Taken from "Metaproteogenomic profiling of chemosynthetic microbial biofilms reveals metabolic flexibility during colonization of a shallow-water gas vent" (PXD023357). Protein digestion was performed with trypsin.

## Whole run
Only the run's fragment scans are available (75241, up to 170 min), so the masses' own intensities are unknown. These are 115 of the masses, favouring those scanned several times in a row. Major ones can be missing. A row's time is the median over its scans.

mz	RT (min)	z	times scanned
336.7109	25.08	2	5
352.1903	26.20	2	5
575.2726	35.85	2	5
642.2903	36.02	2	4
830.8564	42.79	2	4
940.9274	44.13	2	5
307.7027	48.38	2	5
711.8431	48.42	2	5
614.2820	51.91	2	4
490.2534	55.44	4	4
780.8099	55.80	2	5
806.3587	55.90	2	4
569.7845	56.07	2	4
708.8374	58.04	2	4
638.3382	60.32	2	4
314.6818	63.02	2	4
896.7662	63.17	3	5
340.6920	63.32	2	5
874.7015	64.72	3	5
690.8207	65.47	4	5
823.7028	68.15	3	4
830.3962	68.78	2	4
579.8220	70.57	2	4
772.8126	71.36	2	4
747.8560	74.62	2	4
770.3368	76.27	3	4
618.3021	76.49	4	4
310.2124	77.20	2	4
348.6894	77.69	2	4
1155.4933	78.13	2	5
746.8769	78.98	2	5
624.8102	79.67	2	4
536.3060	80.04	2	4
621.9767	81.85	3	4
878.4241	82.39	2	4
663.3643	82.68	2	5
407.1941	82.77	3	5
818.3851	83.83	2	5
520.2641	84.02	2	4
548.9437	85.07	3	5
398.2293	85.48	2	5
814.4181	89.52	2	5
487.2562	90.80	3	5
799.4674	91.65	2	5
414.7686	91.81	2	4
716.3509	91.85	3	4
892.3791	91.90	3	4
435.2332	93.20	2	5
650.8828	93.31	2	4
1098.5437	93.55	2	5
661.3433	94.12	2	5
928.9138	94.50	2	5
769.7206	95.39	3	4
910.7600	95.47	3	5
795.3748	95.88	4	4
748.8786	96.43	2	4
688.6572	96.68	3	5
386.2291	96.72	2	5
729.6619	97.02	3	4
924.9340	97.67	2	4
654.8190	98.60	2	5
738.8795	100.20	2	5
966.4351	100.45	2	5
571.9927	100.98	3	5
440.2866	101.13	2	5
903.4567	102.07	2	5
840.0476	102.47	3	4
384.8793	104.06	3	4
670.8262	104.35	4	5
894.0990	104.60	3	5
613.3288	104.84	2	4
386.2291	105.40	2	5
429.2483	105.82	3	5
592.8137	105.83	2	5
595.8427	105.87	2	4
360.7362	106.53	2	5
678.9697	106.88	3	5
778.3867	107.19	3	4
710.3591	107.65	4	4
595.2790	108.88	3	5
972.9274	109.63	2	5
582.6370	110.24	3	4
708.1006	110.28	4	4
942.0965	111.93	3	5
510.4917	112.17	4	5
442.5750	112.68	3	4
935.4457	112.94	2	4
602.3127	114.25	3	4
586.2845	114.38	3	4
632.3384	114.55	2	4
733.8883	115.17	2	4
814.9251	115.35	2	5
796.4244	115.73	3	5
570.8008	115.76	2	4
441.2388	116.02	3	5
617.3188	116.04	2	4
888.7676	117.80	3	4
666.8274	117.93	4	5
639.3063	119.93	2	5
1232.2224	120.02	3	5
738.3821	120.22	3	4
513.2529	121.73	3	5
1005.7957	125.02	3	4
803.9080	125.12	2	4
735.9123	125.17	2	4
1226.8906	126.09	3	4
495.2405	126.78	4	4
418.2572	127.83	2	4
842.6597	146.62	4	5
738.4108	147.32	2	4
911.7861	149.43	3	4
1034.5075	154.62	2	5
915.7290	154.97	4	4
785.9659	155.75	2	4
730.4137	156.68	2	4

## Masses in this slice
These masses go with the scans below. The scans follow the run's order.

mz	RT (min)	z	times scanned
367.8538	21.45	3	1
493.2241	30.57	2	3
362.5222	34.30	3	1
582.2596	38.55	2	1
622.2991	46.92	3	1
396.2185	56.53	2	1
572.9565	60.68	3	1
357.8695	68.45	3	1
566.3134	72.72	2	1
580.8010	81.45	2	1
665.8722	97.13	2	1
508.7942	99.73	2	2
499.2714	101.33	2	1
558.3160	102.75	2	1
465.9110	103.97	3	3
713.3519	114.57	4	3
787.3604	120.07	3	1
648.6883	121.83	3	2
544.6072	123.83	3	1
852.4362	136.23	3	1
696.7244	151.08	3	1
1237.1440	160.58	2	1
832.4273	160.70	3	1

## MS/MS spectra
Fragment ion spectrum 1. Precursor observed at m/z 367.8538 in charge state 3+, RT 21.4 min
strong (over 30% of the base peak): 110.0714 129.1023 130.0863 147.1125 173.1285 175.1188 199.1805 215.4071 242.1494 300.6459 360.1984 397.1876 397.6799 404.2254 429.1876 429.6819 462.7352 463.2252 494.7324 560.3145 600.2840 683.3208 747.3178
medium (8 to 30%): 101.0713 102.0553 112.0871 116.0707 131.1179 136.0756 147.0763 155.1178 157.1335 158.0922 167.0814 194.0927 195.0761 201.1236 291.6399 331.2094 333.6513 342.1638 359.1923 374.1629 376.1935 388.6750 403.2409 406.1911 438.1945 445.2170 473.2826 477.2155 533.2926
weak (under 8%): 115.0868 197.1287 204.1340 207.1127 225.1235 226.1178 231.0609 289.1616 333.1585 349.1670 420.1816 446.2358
Peak identities:
* 101.07 = imm. Q
* 110.07 = imm. H
* 112.09 = imm. R-NH3
* 158.09 = y1-NH3
* 175.12 = y1
* 199.18 = a2
* 291.64 = y5-H2O^2
* 300.65 = y5^2
* 342.16 = y6-CH4SO^2
* 374.16 = y6^2
* 376.19 = y3
* 406.19 = y7-CH4SO^2
* 429.19 = y7-H2O^2
* 429.68 = y7-NH3^2
* 438.19 = y7^2
* 445.22 = y4-H2O
* 462.74 = y8-CH4SO^2
* 463.23 = y4
* 494.73 = y8^2
* 600.28 = y5
* 683.32 = y6-CH4SO
* 747.32 = y6
Interpretation: ILQM(ox)HSNSR (0.99)

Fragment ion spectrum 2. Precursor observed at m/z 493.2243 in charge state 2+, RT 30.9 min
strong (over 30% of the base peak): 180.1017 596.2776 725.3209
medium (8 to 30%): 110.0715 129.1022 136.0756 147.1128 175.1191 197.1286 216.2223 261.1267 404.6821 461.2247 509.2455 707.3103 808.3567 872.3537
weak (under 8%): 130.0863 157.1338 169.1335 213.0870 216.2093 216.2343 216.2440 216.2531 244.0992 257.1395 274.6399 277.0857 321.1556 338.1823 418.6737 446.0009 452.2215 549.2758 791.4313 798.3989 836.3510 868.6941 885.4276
Peak identities:
* 136.08 = imm. Y
* 175.12 = y1
* 197.13 = b2-CH4SO
* 261.13 = b2
* 277.09 = int. M(ox)E
* 321.16 = y2-NH3
* 338.18 = y2
* 452.22 = y3
* 461.22 = parent-CH4SO^2
* 509.25 = y4
* 596.28 = y5
* 707.31 = y6-H2O
* 725.32 = y6
* 808.36 = y7-CH4SO
* 872.35 = y7
Interpretation: LM(ox)ESGNYR (0.99)

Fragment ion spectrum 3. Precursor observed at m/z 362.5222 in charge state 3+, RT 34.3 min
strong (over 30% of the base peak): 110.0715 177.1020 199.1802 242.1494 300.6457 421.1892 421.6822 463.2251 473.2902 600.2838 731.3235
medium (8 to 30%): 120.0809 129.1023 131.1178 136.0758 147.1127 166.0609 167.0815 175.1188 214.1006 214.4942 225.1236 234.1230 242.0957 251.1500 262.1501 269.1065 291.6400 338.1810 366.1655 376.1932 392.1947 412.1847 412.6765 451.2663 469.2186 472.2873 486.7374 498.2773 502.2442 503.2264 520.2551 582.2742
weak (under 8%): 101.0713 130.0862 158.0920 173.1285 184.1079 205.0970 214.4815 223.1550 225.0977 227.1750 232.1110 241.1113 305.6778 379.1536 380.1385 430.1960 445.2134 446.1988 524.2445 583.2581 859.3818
Compared with scan 1, this peptide measures about 15.99 Da lighter. Shared peaks include scan 1's y1, y3, y4, y5 and y5^2. Shifted by that mass, divided by the ion's charge: scan 1's y6 to 731.32, y6^2 to 366.17, y7^2 to 430.20, y8^2 to 486.74.
Peak identities:
* 101.07 = imm. Q
* 110.07 = imm. H
* 158.09 = y1-NH3
* 175.12 = y1
* 199.18 = a2
* 225.10 = int. HS
* 227.18 = b2
* 241.11 = int. MH-CO
* 242.15 = int. LQ
* 262.15 = y2
* 269.11 = int. MH
* 291.64 = y5-H2O^2
* 300.65 = y5^2
* 366.17 = y6^2
* 376.19 = y3
* 421.19 = y7-H2O^2
* 421.68 = y7-NH3^2
* 430.20 = y7^2
* 445.21 = y4-H2O
* 446.20 = y4-NH3
* 463.23 = y4
* 486.74 = y8^2
* 582.27 = y5-H2O
* 583.26 = y5-NH3
* 600.28 = y5
* 731.32 = y6
* 859.38 = y7
Interpretation: ILQMHSNSR (0.99)

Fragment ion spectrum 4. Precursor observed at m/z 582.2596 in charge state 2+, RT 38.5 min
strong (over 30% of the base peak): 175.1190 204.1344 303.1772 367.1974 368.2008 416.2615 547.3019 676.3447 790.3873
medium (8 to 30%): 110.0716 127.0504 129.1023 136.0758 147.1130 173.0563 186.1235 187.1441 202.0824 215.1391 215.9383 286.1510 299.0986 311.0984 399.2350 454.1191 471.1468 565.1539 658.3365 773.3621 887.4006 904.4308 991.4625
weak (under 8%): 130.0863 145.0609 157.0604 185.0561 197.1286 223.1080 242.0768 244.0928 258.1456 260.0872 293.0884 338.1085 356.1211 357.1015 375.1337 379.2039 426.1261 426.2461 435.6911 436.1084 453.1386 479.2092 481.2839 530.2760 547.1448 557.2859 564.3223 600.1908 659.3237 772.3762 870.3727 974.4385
Peak identities:
* 145.06 = a2
* 173.06 = b2
* 175.12 = y1
* 202.08 = int. SN
* 242.08 = b3-H2O
* 244.09 = int. NE
* 260.09 = b3
* 286.15 = y2-NH3
* 303.18 = y2
* 356.12 = b4-H2O
* 357.10 = b4-NH3
* 375.13 = int. NEM
* 399.24 = y3-NH3
* 416.26 = y3
* 471.15 = b5-NH3
* 530.28 = y4-NH3
* 547.30 = y4
* 600.19 = b6-NH3
* 658.34 = y5-H2O
* 659.32 = y5-NH3
* 676.34 = y5
* 772.38 = y6-H2O
* 773.36 = y6-NH3
* 790.39 = y6
* 887.40 = y7-NH3
* 904.43 = y7
* 974.44 = y8-NH3
* 991.46 = y8
Interpretation: GDSNNEMLQR (0.99)

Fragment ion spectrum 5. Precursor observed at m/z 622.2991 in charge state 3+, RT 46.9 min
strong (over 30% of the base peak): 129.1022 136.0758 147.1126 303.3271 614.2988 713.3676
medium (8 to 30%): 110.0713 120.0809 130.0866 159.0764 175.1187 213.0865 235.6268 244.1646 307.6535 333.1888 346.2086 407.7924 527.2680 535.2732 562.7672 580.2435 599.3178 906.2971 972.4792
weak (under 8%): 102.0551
Peak identities:
* 102.06 = imm. E
* 110.07 = imm. H
* 136.08 = imm. Y
* 159.08 = int. AS
* 175.12 = y1
* 235.63 = y4^2
* 307.65 = y6^2
* 333.19 = y3
* 527.27 = y5
* 535.27 = y10^2
* 599.32 = y11^2
* 614.30 = y6
* 713.37 = y7
Interpretation: YDEM(ox)IKQEVVSGHASR (0.99)

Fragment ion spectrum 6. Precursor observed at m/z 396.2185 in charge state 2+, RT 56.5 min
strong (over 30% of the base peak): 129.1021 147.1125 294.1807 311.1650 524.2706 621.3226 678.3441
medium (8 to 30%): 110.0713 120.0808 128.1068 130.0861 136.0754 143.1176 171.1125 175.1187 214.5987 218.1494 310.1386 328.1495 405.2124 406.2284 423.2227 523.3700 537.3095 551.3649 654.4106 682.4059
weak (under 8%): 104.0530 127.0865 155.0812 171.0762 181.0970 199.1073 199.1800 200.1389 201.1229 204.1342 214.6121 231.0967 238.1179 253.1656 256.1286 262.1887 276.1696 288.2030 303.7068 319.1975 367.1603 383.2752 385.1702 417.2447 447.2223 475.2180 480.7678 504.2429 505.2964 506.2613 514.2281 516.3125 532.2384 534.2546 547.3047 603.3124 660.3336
Peak identities:
* 120.08 = imm. F
* 127.09 = int. GP-CO
* 129.10 = y1-H2O
* 130.09 = y1-NH3
* 143.12 = a2
* 147.11 = y1
* 155.08 = int. GP
* 171.11 = b2
* 181.10 = int. PT-H2O
* 199.11 = int. PT
* 231.10 = int. TE
* 238.12 = int. GPT-H2O
* 256.13 = int. GPT
* 276.17 = y2-H2O
* 294.18 = y2
* 310.14 = int. PTE-H2O
* 311.17 = y5^2
* 328.15 = int. PTE
* 385.17 = int. GPTE
* 405.21 = y3-H2O
* 423.22 = y3
* 475.22 = int. PTEF
* 506.26 = y4-H2O
* 524.27 = y4
* 603.31 = y5-H2O
* 621.32 = y5
* 660.33 = y6-H2O
* 678.34 = y6
Interpretation: LGPTEFK (0.95)

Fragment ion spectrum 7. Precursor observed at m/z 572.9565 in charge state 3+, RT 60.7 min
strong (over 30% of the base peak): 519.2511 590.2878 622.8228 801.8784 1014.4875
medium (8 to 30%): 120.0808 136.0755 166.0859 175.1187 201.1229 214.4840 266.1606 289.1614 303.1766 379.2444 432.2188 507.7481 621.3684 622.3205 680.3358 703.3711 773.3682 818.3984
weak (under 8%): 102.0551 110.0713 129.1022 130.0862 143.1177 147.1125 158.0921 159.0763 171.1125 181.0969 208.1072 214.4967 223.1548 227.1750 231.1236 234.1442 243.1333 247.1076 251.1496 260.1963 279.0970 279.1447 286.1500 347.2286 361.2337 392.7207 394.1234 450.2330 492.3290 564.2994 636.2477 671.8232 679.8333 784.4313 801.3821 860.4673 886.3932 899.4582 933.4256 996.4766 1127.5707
Peak identities:
* 102.06 = imm. E
* 110.07 = imm. H
* 136.08 = imm. Y
* 158.09 = y1-NH3
* 159.08 = int. AS
* 175.12 = y1
* 243.13 = int. LE
* 279.10 = int. YD
* 286.15 = y2-NH3
* 303.18 = y2
* 361.23 = b3-H2O
* 379.24 = b3
* 392.72 = b6^2
* 394.12 = int. YDD
* 432.22 = y3
* 450.23 = b7^2
* 492.33 = b4
* 507.75 = b8^2
* 519.25 = y4
* 590.29 = y5
* 621.37 = b5
* 703.37 = y6
* 784.43 = b6
* 818.40 = y7
* 899.46 = b7
* 933.43 = y8
* 996.48 = b8-H2O
* 1014.49 = b8
* 1127.57 = b9
Interpretation: K(me)HVLEYDDIASEQR (0.45)

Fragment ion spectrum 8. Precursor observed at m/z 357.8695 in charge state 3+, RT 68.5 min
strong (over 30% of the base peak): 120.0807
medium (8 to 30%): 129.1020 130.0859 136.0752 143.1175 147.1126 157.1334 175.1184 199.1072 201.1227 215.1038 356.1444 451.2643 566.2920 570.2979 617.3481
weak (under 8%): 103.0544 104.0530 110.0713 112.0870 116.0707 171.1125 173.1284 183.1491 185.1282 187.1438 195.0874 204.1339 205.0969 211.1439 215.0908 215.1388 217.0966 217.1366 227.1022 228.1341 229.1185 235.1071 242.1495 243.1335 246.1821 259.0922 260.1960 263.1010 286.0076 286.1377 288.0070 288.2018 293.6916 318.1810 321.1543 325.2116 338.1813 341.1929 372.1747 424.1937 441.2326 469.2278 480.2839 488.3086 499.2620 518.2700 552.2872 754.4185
Peak identities:
* 110.07 = imm. H
* 120.08 = imm. F
* 129.10 = y1-H2O
* 130.09 = y1-NH3
* 147.11 = y1
* 204.13 = y2
* 205.10 = b2
* 242.15 = int. GIA
* 318.18 = b3
* 341.19 = y3
* 499.26 = y5
* 552.29 = y6-H2O
* 570.30 = y6
* 754.42 = y8
Interpretation: FGIAIAGTHGK (0.99)

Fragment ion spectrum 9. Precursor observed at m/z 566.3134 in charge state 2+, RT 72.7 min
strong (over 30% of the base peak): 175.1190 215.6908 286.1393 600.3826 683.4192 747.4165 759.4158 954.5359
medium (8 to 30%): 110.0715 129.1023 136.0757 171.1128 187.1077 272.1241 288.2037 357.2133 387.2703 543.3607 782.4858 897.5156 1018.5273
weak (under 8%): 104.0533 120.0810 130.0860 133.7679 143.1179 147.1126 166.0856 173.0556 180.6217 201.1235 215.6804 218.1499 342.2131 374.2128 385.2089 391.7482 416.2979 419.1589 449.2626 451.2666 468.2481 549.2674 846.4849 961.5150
Peak identities:
* 104.05 = imm. M
* 143.12 = a2
* 171.11 = b2
* 173.06 = int. GD
* 175.12 = y1
* 272.12 = int. GDV
* 286.14 = b3
* 288.20 = y2
* 342.21 = y7-CH4SO^2
* 357.21 = a4
* 374.21 = y7^2
* 385.21 = b4
* 387.27 = y3
* 419.16 = int. GDVM(ox)
* 468.25 = b5-CH4SO
* 543.36 = y5
* 600.38 = y6
* 683.42 = y7-CH4SO
* 747.42 = y7
* 782.49 = y8-CH4SO
* 846.48 = y8
* 897.52 = y9-CH4SO
* 954.54 = y10-CH4SO
* 961.52 = y9
* 1018.53 = y10
Interpretation: LGDVM(ox)GGVVIR (0.99)

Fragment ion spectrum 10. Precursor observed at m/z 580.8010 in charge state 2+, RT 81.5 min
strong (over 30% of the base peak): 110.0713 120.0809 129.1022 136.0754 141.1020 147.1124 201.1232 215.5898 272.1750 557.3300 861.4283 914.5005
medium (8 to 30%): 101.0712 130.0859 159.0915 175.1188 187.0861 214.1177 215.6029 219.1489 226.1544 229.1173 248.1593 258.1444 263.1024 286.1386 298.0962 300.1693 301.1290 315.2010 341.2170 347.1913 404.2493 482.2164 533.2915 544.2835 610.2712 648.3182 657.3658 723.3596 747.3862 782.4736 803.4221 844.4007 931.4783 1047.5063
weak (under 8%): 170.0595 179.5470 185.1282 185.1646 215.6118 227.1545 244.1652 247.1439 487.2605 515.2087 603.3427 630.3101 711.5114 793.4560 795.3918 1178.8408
Peak identities:
* 129.10 = y1-H2O
* 130.09 = y1-NH3
* 147.11 = y1
* 159.09 = imm. W
* 248.16 = y2
* 258.14 = y5-H2O^2
* 272.18 = a2
* 286.14 = int. EGV
* 300.17 = b2
* 404.25 = y4
* 533.29 = y5
* 630.31 = y6-H2O
* 648.32 = y6
* 747.39 = y7
* 844.40 = y8-NH3
* 861.43 = y8
* 1047.51 = y9
Interpretation: LWNVDEGVTK (0.99)

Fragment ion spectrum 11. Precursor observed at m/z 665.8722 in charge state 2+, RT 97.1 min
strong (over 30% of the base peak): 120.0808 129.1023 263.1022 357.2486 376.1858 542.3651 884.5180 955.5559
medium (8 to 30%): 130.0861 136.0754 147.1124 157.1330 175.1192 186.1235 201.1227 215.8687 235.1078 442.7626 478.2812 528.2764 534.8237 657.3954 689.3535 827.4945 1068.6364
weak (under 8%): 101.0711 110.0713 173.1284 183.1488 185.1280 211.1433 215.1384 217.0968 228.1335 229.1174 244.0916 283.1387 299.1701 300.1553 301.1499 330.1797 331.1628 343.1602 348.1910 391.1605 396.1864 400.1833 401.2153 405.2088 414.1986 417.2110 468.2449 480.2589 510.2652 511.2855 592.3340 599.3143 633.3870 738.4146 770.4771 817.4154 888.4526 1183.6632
Peak identities:
* 120.08 = imm. F
* 129.10 = y1-H2O
* 130.09 = y1-NH3
* 147.11 = y1
* 157.13 = int. LA-CO
* 183.15 = int. PI-CO
* 185.13 = int. LA
* 186.12 = int. GK
* 201.12 = int. DL-CO
* 211.14 = int. PI
* 228.13 = int. GGI
* 229.12 = int. DL
* 235.11 = a2
* 263.10 = b2
* 299.17 = int. LAGG
* 300.16 = int. DLA
* 301.15 = int. DGK
* 343.16 = int. GGID
* 348.19 = a3
* 357.25 = y3
* 376.19 = b3
* 442.76 = y9^2
* 478.28 = y10^2
* 534.82 = y11^2
* 542.37 = y5
* 592.33 = y12^2
* 657.40 = y6
* 770.48 = y7
* 827.49 = y8
* 884.52 = y9
* 955.56 = y10
* 1068.64 = y11
* 1183.66 = y12
Interpretation: FDLAGGIDGKPIK (0.50); else FDLAGGLDGKPIK (0.50)

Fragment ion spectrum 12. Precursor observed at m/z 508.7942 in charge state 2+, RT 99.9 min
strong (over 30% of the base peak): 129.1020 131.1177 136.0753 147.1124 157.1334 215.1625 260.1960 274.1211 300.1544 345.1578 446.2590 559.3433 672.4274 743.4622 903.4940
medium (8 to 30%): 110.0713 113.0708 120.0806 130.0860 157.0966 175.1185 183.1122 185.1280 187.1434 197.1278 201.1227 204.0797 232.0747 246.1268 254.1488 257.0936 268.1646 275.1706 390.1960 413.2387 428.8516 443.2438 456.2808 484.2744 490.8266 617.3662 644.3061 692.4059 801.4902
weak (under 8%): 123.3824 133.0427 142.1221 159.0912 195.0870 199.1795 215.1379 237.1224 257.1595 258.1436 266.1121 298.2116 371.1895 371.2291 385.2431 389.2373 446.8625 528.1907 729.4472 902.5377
Peak identities:
* 129.10 = y1-H2O
* 130.09 = y1-NH3
* 133.04 = imm. C(cam)
* 147.11 = y1
* 157.13 = int. AI-CO
* 185.13 = int. AI
* 204.08 = int. C(cam)A-CO
* 232.07 = int. C(cam)A
* 246.13 = a2
* 260.20 = y2
* 274.12 = b2
* 298.21 = int. AII
* 300.15 = int. IGE
* 345.16 = b3
* 371.23 = y3-H2O
* 389.24 = y3
* 413.24 = int. IIGE
* 443.24 = y8-H2O^2
* 446.26 = y4
* 559.34 = y5
* 672.43 = y6
* 743.46 = y7
* 903.49 = y8
Interpretation: IC(cam)AIIGEIK (0.99)

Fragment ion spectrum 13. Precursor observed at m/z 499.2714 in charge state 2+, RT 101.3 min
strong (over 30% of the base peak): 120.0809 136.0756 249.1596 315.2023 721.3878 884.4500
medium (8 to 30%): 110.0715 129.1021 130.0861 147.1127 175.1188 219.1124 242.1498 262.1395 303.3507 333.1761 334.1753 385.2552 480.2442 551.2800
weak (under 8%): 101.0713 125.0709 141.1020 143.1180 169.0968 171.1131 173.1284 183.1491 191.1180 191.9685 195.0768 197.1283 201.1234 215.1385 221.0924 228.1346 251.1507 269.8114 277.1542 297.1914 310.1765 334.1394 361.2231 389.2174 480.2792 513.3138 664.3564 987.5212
Peak identities:
* 120.08 = imm. F
* 129.10 = y1-H2O
* 130.09 = y1-NH3
* 136.08 = imm. Y
* 143.12 = int. GI-CO
* 147.11 = y1
* 171.11 = int. GI
* 191.12 = int. AF-CO
* 219.11 = int. AF
* 221.09 = int. YG
* 242.15 = int. GIA
* 249.16 = a2
* 262.14 = y2
* 277.15 = b2
* 333.18 = y3
* 334.14 = int. FAD
* 334.18 = b3
* 389.22 = int. GIAF
* 480.24 = y4
* 551.28 = y5
* 721.39 = y7
* 884.45 = y8
Interpretation: IYGIAFADK (0.99)

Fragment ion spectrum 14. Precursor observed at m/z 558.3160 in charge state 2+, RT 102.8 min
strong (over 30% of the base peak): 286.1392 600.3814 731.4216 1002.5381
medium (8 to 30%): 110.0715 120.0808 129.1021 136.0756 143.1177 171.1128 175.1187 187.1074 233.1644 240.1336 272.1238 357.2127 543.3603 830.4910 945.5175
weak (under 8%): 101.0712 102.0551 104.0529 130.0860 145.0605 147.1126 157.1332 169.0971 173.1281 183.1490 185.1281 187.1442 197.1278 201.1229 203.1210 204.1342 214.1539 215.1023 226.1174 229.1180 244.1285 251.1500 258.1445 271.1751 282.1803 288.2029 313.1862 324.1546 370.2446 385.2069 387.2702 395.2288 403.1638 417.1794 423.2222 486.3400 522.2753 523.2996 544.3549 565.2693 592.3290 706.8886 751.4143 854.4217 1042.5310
Relative to scan 9, this peptide measures about 15.99 Da lighter. Recurring here: that scan's b2, b3, b4, y1, y2, y3, y5 and y6. Moved by the same mass: that scan's y7 to 731.42, y8 to 830.49, y9 to 945.52, y10 to 1002.54.
Peak identities:
* 104.05 = imm. M
* 143.12 = a2
* 171.11 = b2
* 175.12 = y1
* 187.11 = int. DV-CO
* 215.10 = int. DV
* 258.14 = a3
* 271.18 = y2-NH3
* 272.12 = int. GDV
* 286.14 = b3
* 288.20 = y2
* 313.19 = int. GGVV
* 357.21 = a4
* 370.24 = y3-NH3
* 385.21 = b4
* 387.27 = y3
* 403.16 = int. GDVM
* 486.34 = y4
* 543.36 = y5
* 600.38 = y6
* 731.42 = y7
* 830.49 = y8
* 945.52 = y9
* 1002.54 = y10
Interpretation: LGDVMGGVVIR (0.99)

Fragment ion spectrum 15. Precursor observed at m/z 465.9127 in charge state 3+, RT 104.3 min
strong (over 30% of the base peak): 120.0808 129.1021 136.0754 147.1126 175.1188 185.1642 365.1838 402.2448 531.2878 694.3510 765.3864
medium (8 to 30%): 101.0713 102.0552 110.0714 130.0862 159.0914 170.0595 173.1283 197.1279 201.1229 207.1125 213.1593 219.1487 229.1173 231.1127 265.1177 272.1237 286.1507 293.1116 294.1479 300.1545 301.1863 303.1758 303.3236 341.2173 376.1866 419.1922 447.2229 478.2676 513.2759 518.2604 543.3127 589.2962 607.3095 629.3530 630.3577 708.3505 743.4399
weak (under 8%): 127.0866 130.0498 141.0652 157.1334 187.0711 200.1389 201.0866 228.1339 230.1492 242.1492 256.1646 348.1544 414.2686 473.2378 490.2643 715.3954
Peak identities:
* 101.07 = imm. Q
* 102.06 = imm. E
* 120.08 = imm. F
* 136.08 = imm. Y
* 175.12 = y1
* 200.14 = int. VQ-CO
* 201.09 = int. EA
* 201.12 = int. VE-CO
* 219.15 = a2
* 228.13 = int. VQ
* 229.12 = int. VE
* 256.16 = int. AAI
* 265.12 = int. YE-CO
* 272.12 = int. EAA
* 286.15 = y2-NH3
* 293.11 = int. YE
* 300.15 = int. VEA
* 303.18 = y2
* 376.19 = b3
* 402.24 = y3
* 447.22 = b4
* 490.26 = a5
* 513.28 = y4-H2O
* 518.26 = b5
* 531.29 = y4
* 694.35 = y5
* 765.39 = y6
Interpretation: FVEAAIAYEVQR (0.99)

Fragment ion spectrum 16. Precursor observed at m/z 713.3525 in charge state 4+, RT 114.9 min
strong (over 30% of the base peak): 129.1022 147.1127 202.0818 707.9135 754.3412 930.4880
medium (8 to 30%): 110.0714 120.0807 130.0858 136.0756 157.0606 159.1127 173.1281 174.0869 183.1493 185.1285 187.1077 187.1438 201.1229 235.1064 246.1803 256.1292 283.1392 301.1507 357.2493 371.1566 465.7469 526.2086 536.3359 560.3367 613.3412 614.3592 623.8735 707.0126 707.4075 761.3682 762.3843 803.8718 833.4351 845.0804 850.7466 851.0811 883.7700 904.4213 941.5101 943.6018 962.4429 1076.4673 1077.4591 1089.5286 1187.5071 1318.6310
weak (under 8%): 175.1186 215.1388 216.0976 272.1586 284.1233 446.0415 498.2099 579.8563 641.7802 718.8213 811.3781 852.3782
Peak identities: nothing assigned
Interpretation: no confident match

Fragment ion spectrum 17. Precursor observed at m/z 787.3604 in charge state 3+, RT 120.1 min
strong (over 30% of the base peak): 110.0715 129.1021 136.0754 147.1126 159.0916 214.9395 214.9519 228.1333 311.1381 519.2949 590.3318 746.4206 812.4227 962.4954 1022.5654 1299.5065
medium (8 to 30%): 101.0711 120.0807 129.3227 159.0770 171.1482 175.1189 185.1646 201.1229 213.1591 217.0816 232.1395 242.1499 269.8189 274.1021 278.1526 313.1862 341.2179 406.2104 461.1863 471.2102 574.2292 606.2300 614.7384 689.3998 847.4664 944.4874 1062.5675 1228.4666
Peak identities:
* 101.07 = imm. Q
* 110.07 = imm. H
* 120.08 = imm. F
* 129.10 = y1-H2O
* 136.08 = imm. Y
* 147.11 = y1
* 159.08 = int. TG
* 159.09 = imm. W
* 217.08 = int. DT
* 228.13 = int. GVA
* 242.15 = int. LQ
* 274.10 = int. SDA
* 278.15 = y2
* 313.19 = int. ALQ
* 341.22 = int. GVAL
* 406.21 = y3
* 461.19 = b7-H2O^2
* 471.21 = b3
* 519.29 = y4
* 590.33 = y5
* 614.74 = b10^2
* 689.40 = y6
* 746.42 = y7
* 847.47 = y8
* 944.49 = y9-H2O
* 962.50 = y9
* 1228.47 = b10
* 1299.51 = b11
Interpretation: WFHYGM(ox)TSSDAVDTGVALQMK (0.99)

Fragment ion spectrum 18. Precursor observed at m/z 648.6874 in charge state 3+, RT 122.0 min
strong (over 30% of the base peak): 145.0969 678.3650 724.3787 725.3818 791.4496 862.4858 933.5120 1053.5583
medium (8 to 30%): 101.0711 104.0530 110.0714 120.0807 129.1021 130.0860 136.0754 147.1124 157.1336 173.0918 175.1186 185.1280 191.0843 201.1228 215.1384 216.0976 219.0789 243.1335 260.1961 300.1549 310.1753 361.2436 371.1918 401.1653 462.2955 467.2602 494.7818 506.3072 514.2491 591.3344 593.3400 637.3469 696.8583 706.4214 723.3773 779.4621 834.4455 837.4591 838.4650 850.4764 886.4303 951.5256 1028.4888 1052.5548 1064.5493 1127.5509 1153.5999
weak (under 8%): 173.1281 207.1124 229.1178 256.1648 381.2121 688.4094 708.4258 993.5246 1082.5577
Peak identities:
* 104.05 = imm. M
* 110.07 = imm. H
* 129.10 = a2
* 130.09 = y1-NH3
* 147.11 = y1
* 157.13 = int. AI-CO
* 173.13 = int. SL-CO
* 185.13 = int. AI
* 201.12 = int. SL
* 215.14 = int. TL
* 256.16 = b3
* 260.20 = y2
* 361.24 = y3
* 462.30 = y4
* 467.26 = b10-H2O^2
* 506.31 = b5
* 591.33 = y5
* 593.34 = b6
* 678.37 = y6
* 688.41 = b7-H2O
* 706.42 = b7
* 791.45 = y7
* 850.48 = b9
* 862.49 = y8
* 933.51 = b10-H2O
* 951.53 = b10
* 993.52 = y9
* 1064.55 = b11-H2O
* 1082.56 = b11
* 1153.60 = b12
Interpretation: VGVLHSLSGTMAISETTLK (0.99)

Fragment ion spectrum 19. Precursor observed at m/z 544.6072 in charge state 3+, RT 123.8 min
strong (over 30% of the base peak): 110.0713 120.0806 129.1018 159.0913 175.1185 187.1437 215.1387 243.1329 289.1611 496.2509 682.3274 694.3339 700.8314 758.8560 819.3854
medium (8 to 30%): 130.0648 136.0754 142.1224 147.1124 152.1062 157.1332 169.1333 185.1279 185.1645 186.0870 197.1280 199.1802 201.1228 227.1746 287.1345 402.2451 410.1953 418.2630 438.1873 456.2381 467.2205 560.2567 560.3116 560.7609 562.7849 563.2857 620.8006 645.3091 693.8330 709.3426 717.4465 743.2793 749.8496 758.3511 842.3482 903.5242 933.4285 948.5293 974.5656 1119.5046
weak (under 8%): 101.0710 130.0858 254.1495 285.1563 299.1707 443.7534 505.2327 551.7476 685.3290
Peak identities:
* 101.07 = imm. Q
* 110.07 = imm. H
* 120.08 = imm. F
* 159.09 = imm. W
* 175.12 = y1
* 186.09 = int. QG
* 187.14 = a2
* 197.13 = b2-H2O
* 215.14 = b2
* 287.13 = int. TQG
* 299.17 = int. QGI
* 410.20 = y6^2
* 438.19 = int. WNH
* 467.22 = y7^2
* 496.25 = y4
* 551.75 = y8-NH3^2
* 560.26 = y8^2
* 560.76 = y8^2 isotope
* 645.31 = y10^2
* 682.33 = y5
* 700.83 = y11-NH3^2
* 709.34 = y11^2
* 819.39 = y6
* 933.43 = y7
* 1119.50 = y8
Interpretation: LTQGIWNHWSFSR (0.99)

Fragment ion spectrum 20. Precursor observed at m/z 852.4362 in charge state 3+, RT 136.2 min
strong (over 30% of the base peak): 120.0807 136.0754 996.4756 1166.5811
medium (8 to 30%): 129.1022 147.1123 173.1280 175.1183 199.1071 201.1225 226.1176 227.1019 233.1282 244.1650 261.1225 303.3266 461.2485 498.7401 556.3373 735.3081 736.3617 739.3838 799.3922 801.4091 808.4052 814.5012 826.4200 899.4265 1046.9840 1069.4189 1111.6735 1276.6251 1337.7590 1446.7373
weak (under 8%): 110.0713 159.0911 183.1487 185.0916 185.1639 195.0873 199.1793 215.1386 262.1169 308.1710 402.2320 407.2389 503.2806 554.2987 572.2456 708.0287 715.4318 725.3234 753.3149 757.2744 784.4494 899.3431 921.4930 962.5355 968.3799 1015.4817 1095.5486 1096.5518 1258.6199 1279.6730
Peak identities:
* 110.07 = imm. H
* 120.08 = imm. F
* 129.10 = y1-H2O
* 136.08 = imm. Y
* 147.11 = y1
* 173.13 = int. SI-CO
* 195.09 = b2
* 201.12 = int. SI
* 233.13 = int. PY-CO
* 244.17 = y2
* 261.12 = int. PY
* 262.12 = int. FN
* 308.17 = b3
* 402.23 = y4
* 407.24 = b4
* 461.25 = b9-H2O^2
* 498.74 = y10^2
* 736.36 = y8
* 739.38 = b7
* 808.41 = b8-H2O
* 826.42 = b8
* 899.43 = y9
* 921.49 = b9-H2O
* 996.48 = y10
* 1095.55 = b11-H2O
* 1096.55 = b11-NH3
* 1166.58 = y12
* 1258.62 = b12-H2O
* 1276.63 = b12
* 1279.67 = y13
* 1446.74 = b14
Interpretation: GHLVFNASISSYLGLPYGGGYSAPK (0.99)

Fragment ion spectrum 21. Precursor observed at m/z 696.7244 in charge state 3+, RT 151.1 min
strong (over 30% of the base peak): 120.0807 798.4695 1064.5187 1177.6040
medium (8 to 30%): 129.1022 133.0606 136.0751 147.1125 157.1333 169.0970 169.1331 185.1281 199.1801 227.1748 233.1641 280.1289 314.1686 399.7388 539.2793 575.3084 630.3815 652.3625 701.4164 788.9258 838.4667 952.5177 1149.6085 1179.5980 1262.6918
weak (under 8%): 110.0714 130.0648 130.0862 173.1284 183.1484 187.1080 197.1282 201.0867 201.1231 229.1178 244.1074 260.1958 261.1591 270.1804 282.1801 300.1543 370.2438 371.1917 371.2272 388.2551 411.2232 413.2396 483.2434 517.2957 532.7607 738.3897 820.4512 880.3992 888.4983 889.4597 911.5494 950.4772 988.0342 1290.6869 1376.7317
Peak identities:
* 129.10 = y1-H2O
* 130.09 = y1-NH3
* 147.11 = y1
* 157.13 = a2
* 169.10 = int. PA
* 173.13 = int. VT-CO
* 185.13 = b2
* 199.18 = int. LI-CO
* 201.09 = int. AE
* 201.12 = int. VT
* 227.17 = int. LI
* 229.12 = int. EV
* 260.20 = y2
* 282.18 = int. IPA
* 300.15 = int. AEV
* 314.17 = b3
* 370.24 = y3-H2O
* 371.19 = int. LEQ
* 371.23 = y3-NH3
* 388.26 = y3
* 399.74 = y7^2
* 411.22 = int. PALE
* 413.24 = b4
* 517.30 = y4
* 539.28 = int. PALEQ
* 630.38 = y5
* 652.36 = int. PALEQL
* 701.42 = y6
* 788.93 = y14^2
* 798.47 = y7
* 838.47 = y15^2
* 911.55 = y8
* 950.48 = b9
* 952.52 = y17^2
* 988.03 = y18^2
* 1064.52 = b10
* 1149.61 = a11
* 1177.60 = b11
* 1262.69 = a12
* 1290.69 = b12
* 1376.73 = y12
Interpretation: IAEVVTVTDNLIPALEQLK plus a sodium ion in place of a proton (+21.982 Da), site not determined (0.90)

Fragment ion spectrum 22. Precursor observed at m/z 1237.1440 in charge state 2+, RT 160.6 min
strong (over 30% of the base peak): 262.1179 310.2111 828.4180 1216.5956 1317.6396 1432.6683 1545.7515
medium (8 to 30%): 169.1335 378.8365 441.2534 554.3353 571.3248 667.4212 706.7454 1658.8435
Peak identities:
* 262.12 = b2
* 310.21 = int. IPV
* 441.25 = int. PVLM
* 554.34 = int. PVLML
* 571.32 = b5
* 667.42 = int. PVLMLI
* 828.42 = y8
* 1216.60 = y12
* 1317.64 = y13
* 1432.67 = y14
* 1545.75 = y15
* 1658.84 = y16
Interpretation: FNIPVLMLIDTPGAYPGLGAEER (0.90)

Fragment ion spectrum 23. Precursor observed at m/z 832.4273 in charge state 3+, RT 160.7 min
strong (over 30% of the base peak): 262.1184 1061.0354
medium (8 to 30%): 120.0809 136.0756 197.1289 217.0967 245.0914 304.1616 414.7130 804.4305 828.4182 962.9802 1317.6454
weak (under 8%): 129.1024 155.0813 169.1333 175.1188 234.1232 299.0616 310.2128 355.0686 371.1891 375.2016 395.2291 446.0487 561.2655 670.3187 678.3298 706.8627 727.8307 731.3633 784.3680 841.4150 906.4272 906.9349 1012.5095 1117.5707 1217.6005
Against scan 22, the neutral mass is about 21.99 Da heavier. Shared peaks include scan 22's b2, y8 and y13.
Peak identities:
* 120.08 = imm. F
* 136.08 = imm. Y
* 155.08 = int. PG
* 169.13 = int. PV-CO
* 175.12 = y1
* 197.13 = int. PV
* 234.12 = a2
* 245.09 = b2-NH3
* 262.12 = b2
* 304.16 = y2
* 310.21 = int. IPV
* 371.19 = int. LGAE
* 375.20 = b3
* 414.71 = y8^2
* 561.27 = y5
* 727.83 = y14^2
* 731.36 = y7
* 784.37 = y15^2
* 828.42 = y8
* 906.43 = y17^2
* 906.93 = y17^2 isotope
* 962.98 = y18^2
* 1012.51 = y19^2
* 1061.04 = y20^2
* 1117.57 = y21^2
* 1317.65 = y13
Interpretation: FNIPVLMLIDTPGAYPGLGAEER and a sodium ion in place of a proton (+21.982 Da), position not fixed by the fragments (0.90)

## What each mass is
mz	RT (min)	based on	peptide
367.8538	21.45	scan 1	ILQM(ox)HSNSR
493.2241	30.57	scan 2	LM(ox)ESGNYR
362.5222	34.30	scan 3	ILQMHSNSR
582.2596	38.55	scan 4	GDSNNEMLQR
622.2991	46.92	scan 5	YDEM(ox)IKQEVVSGHASR
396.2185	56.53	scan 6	LGPTEFK
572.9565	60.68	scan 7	K(me)HVLEYDDIASEQR (only a guess)
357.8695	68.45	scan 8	FGIAIAGTHGK
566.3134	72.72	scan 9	LGDVM(ox)GGVVIR
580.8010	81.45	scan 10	LWNVDEGVTK
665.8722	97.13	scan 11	FDLAGGIDGKPIK (I or L uncertain)
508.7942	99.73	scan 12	IC(cam)AIIGEIK
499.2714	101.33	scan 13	IYGIAFADK
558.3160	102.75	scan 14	LGDVMGGVVIR
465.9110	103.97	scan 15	FVEAAIAYEVQR
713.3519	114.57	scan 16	unassigned
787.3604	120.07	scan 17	WFHYGM(ox)TSSDAVDTGVALQMK
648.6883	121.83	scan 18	VGVLHSLSGTMAISETTLK
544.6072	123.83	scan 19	LTQGIWNHWSFSR
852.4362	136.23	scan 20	GHLVFNASISSYLGLPYGGGYSAPK
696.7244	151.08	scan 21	IAEVVTVTDNLIPALEQLK + a sodium ion in place of a proton (+21.982 Da) (site open)
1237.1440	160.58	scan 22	FNIPVLMLIDTPGAYPGLGAEER
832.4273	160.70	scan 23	FNIPVLMLIDTPGAYPGLGAEER, carrying a sodium ion in place of a proton (+21.982 Da) at an undetermined site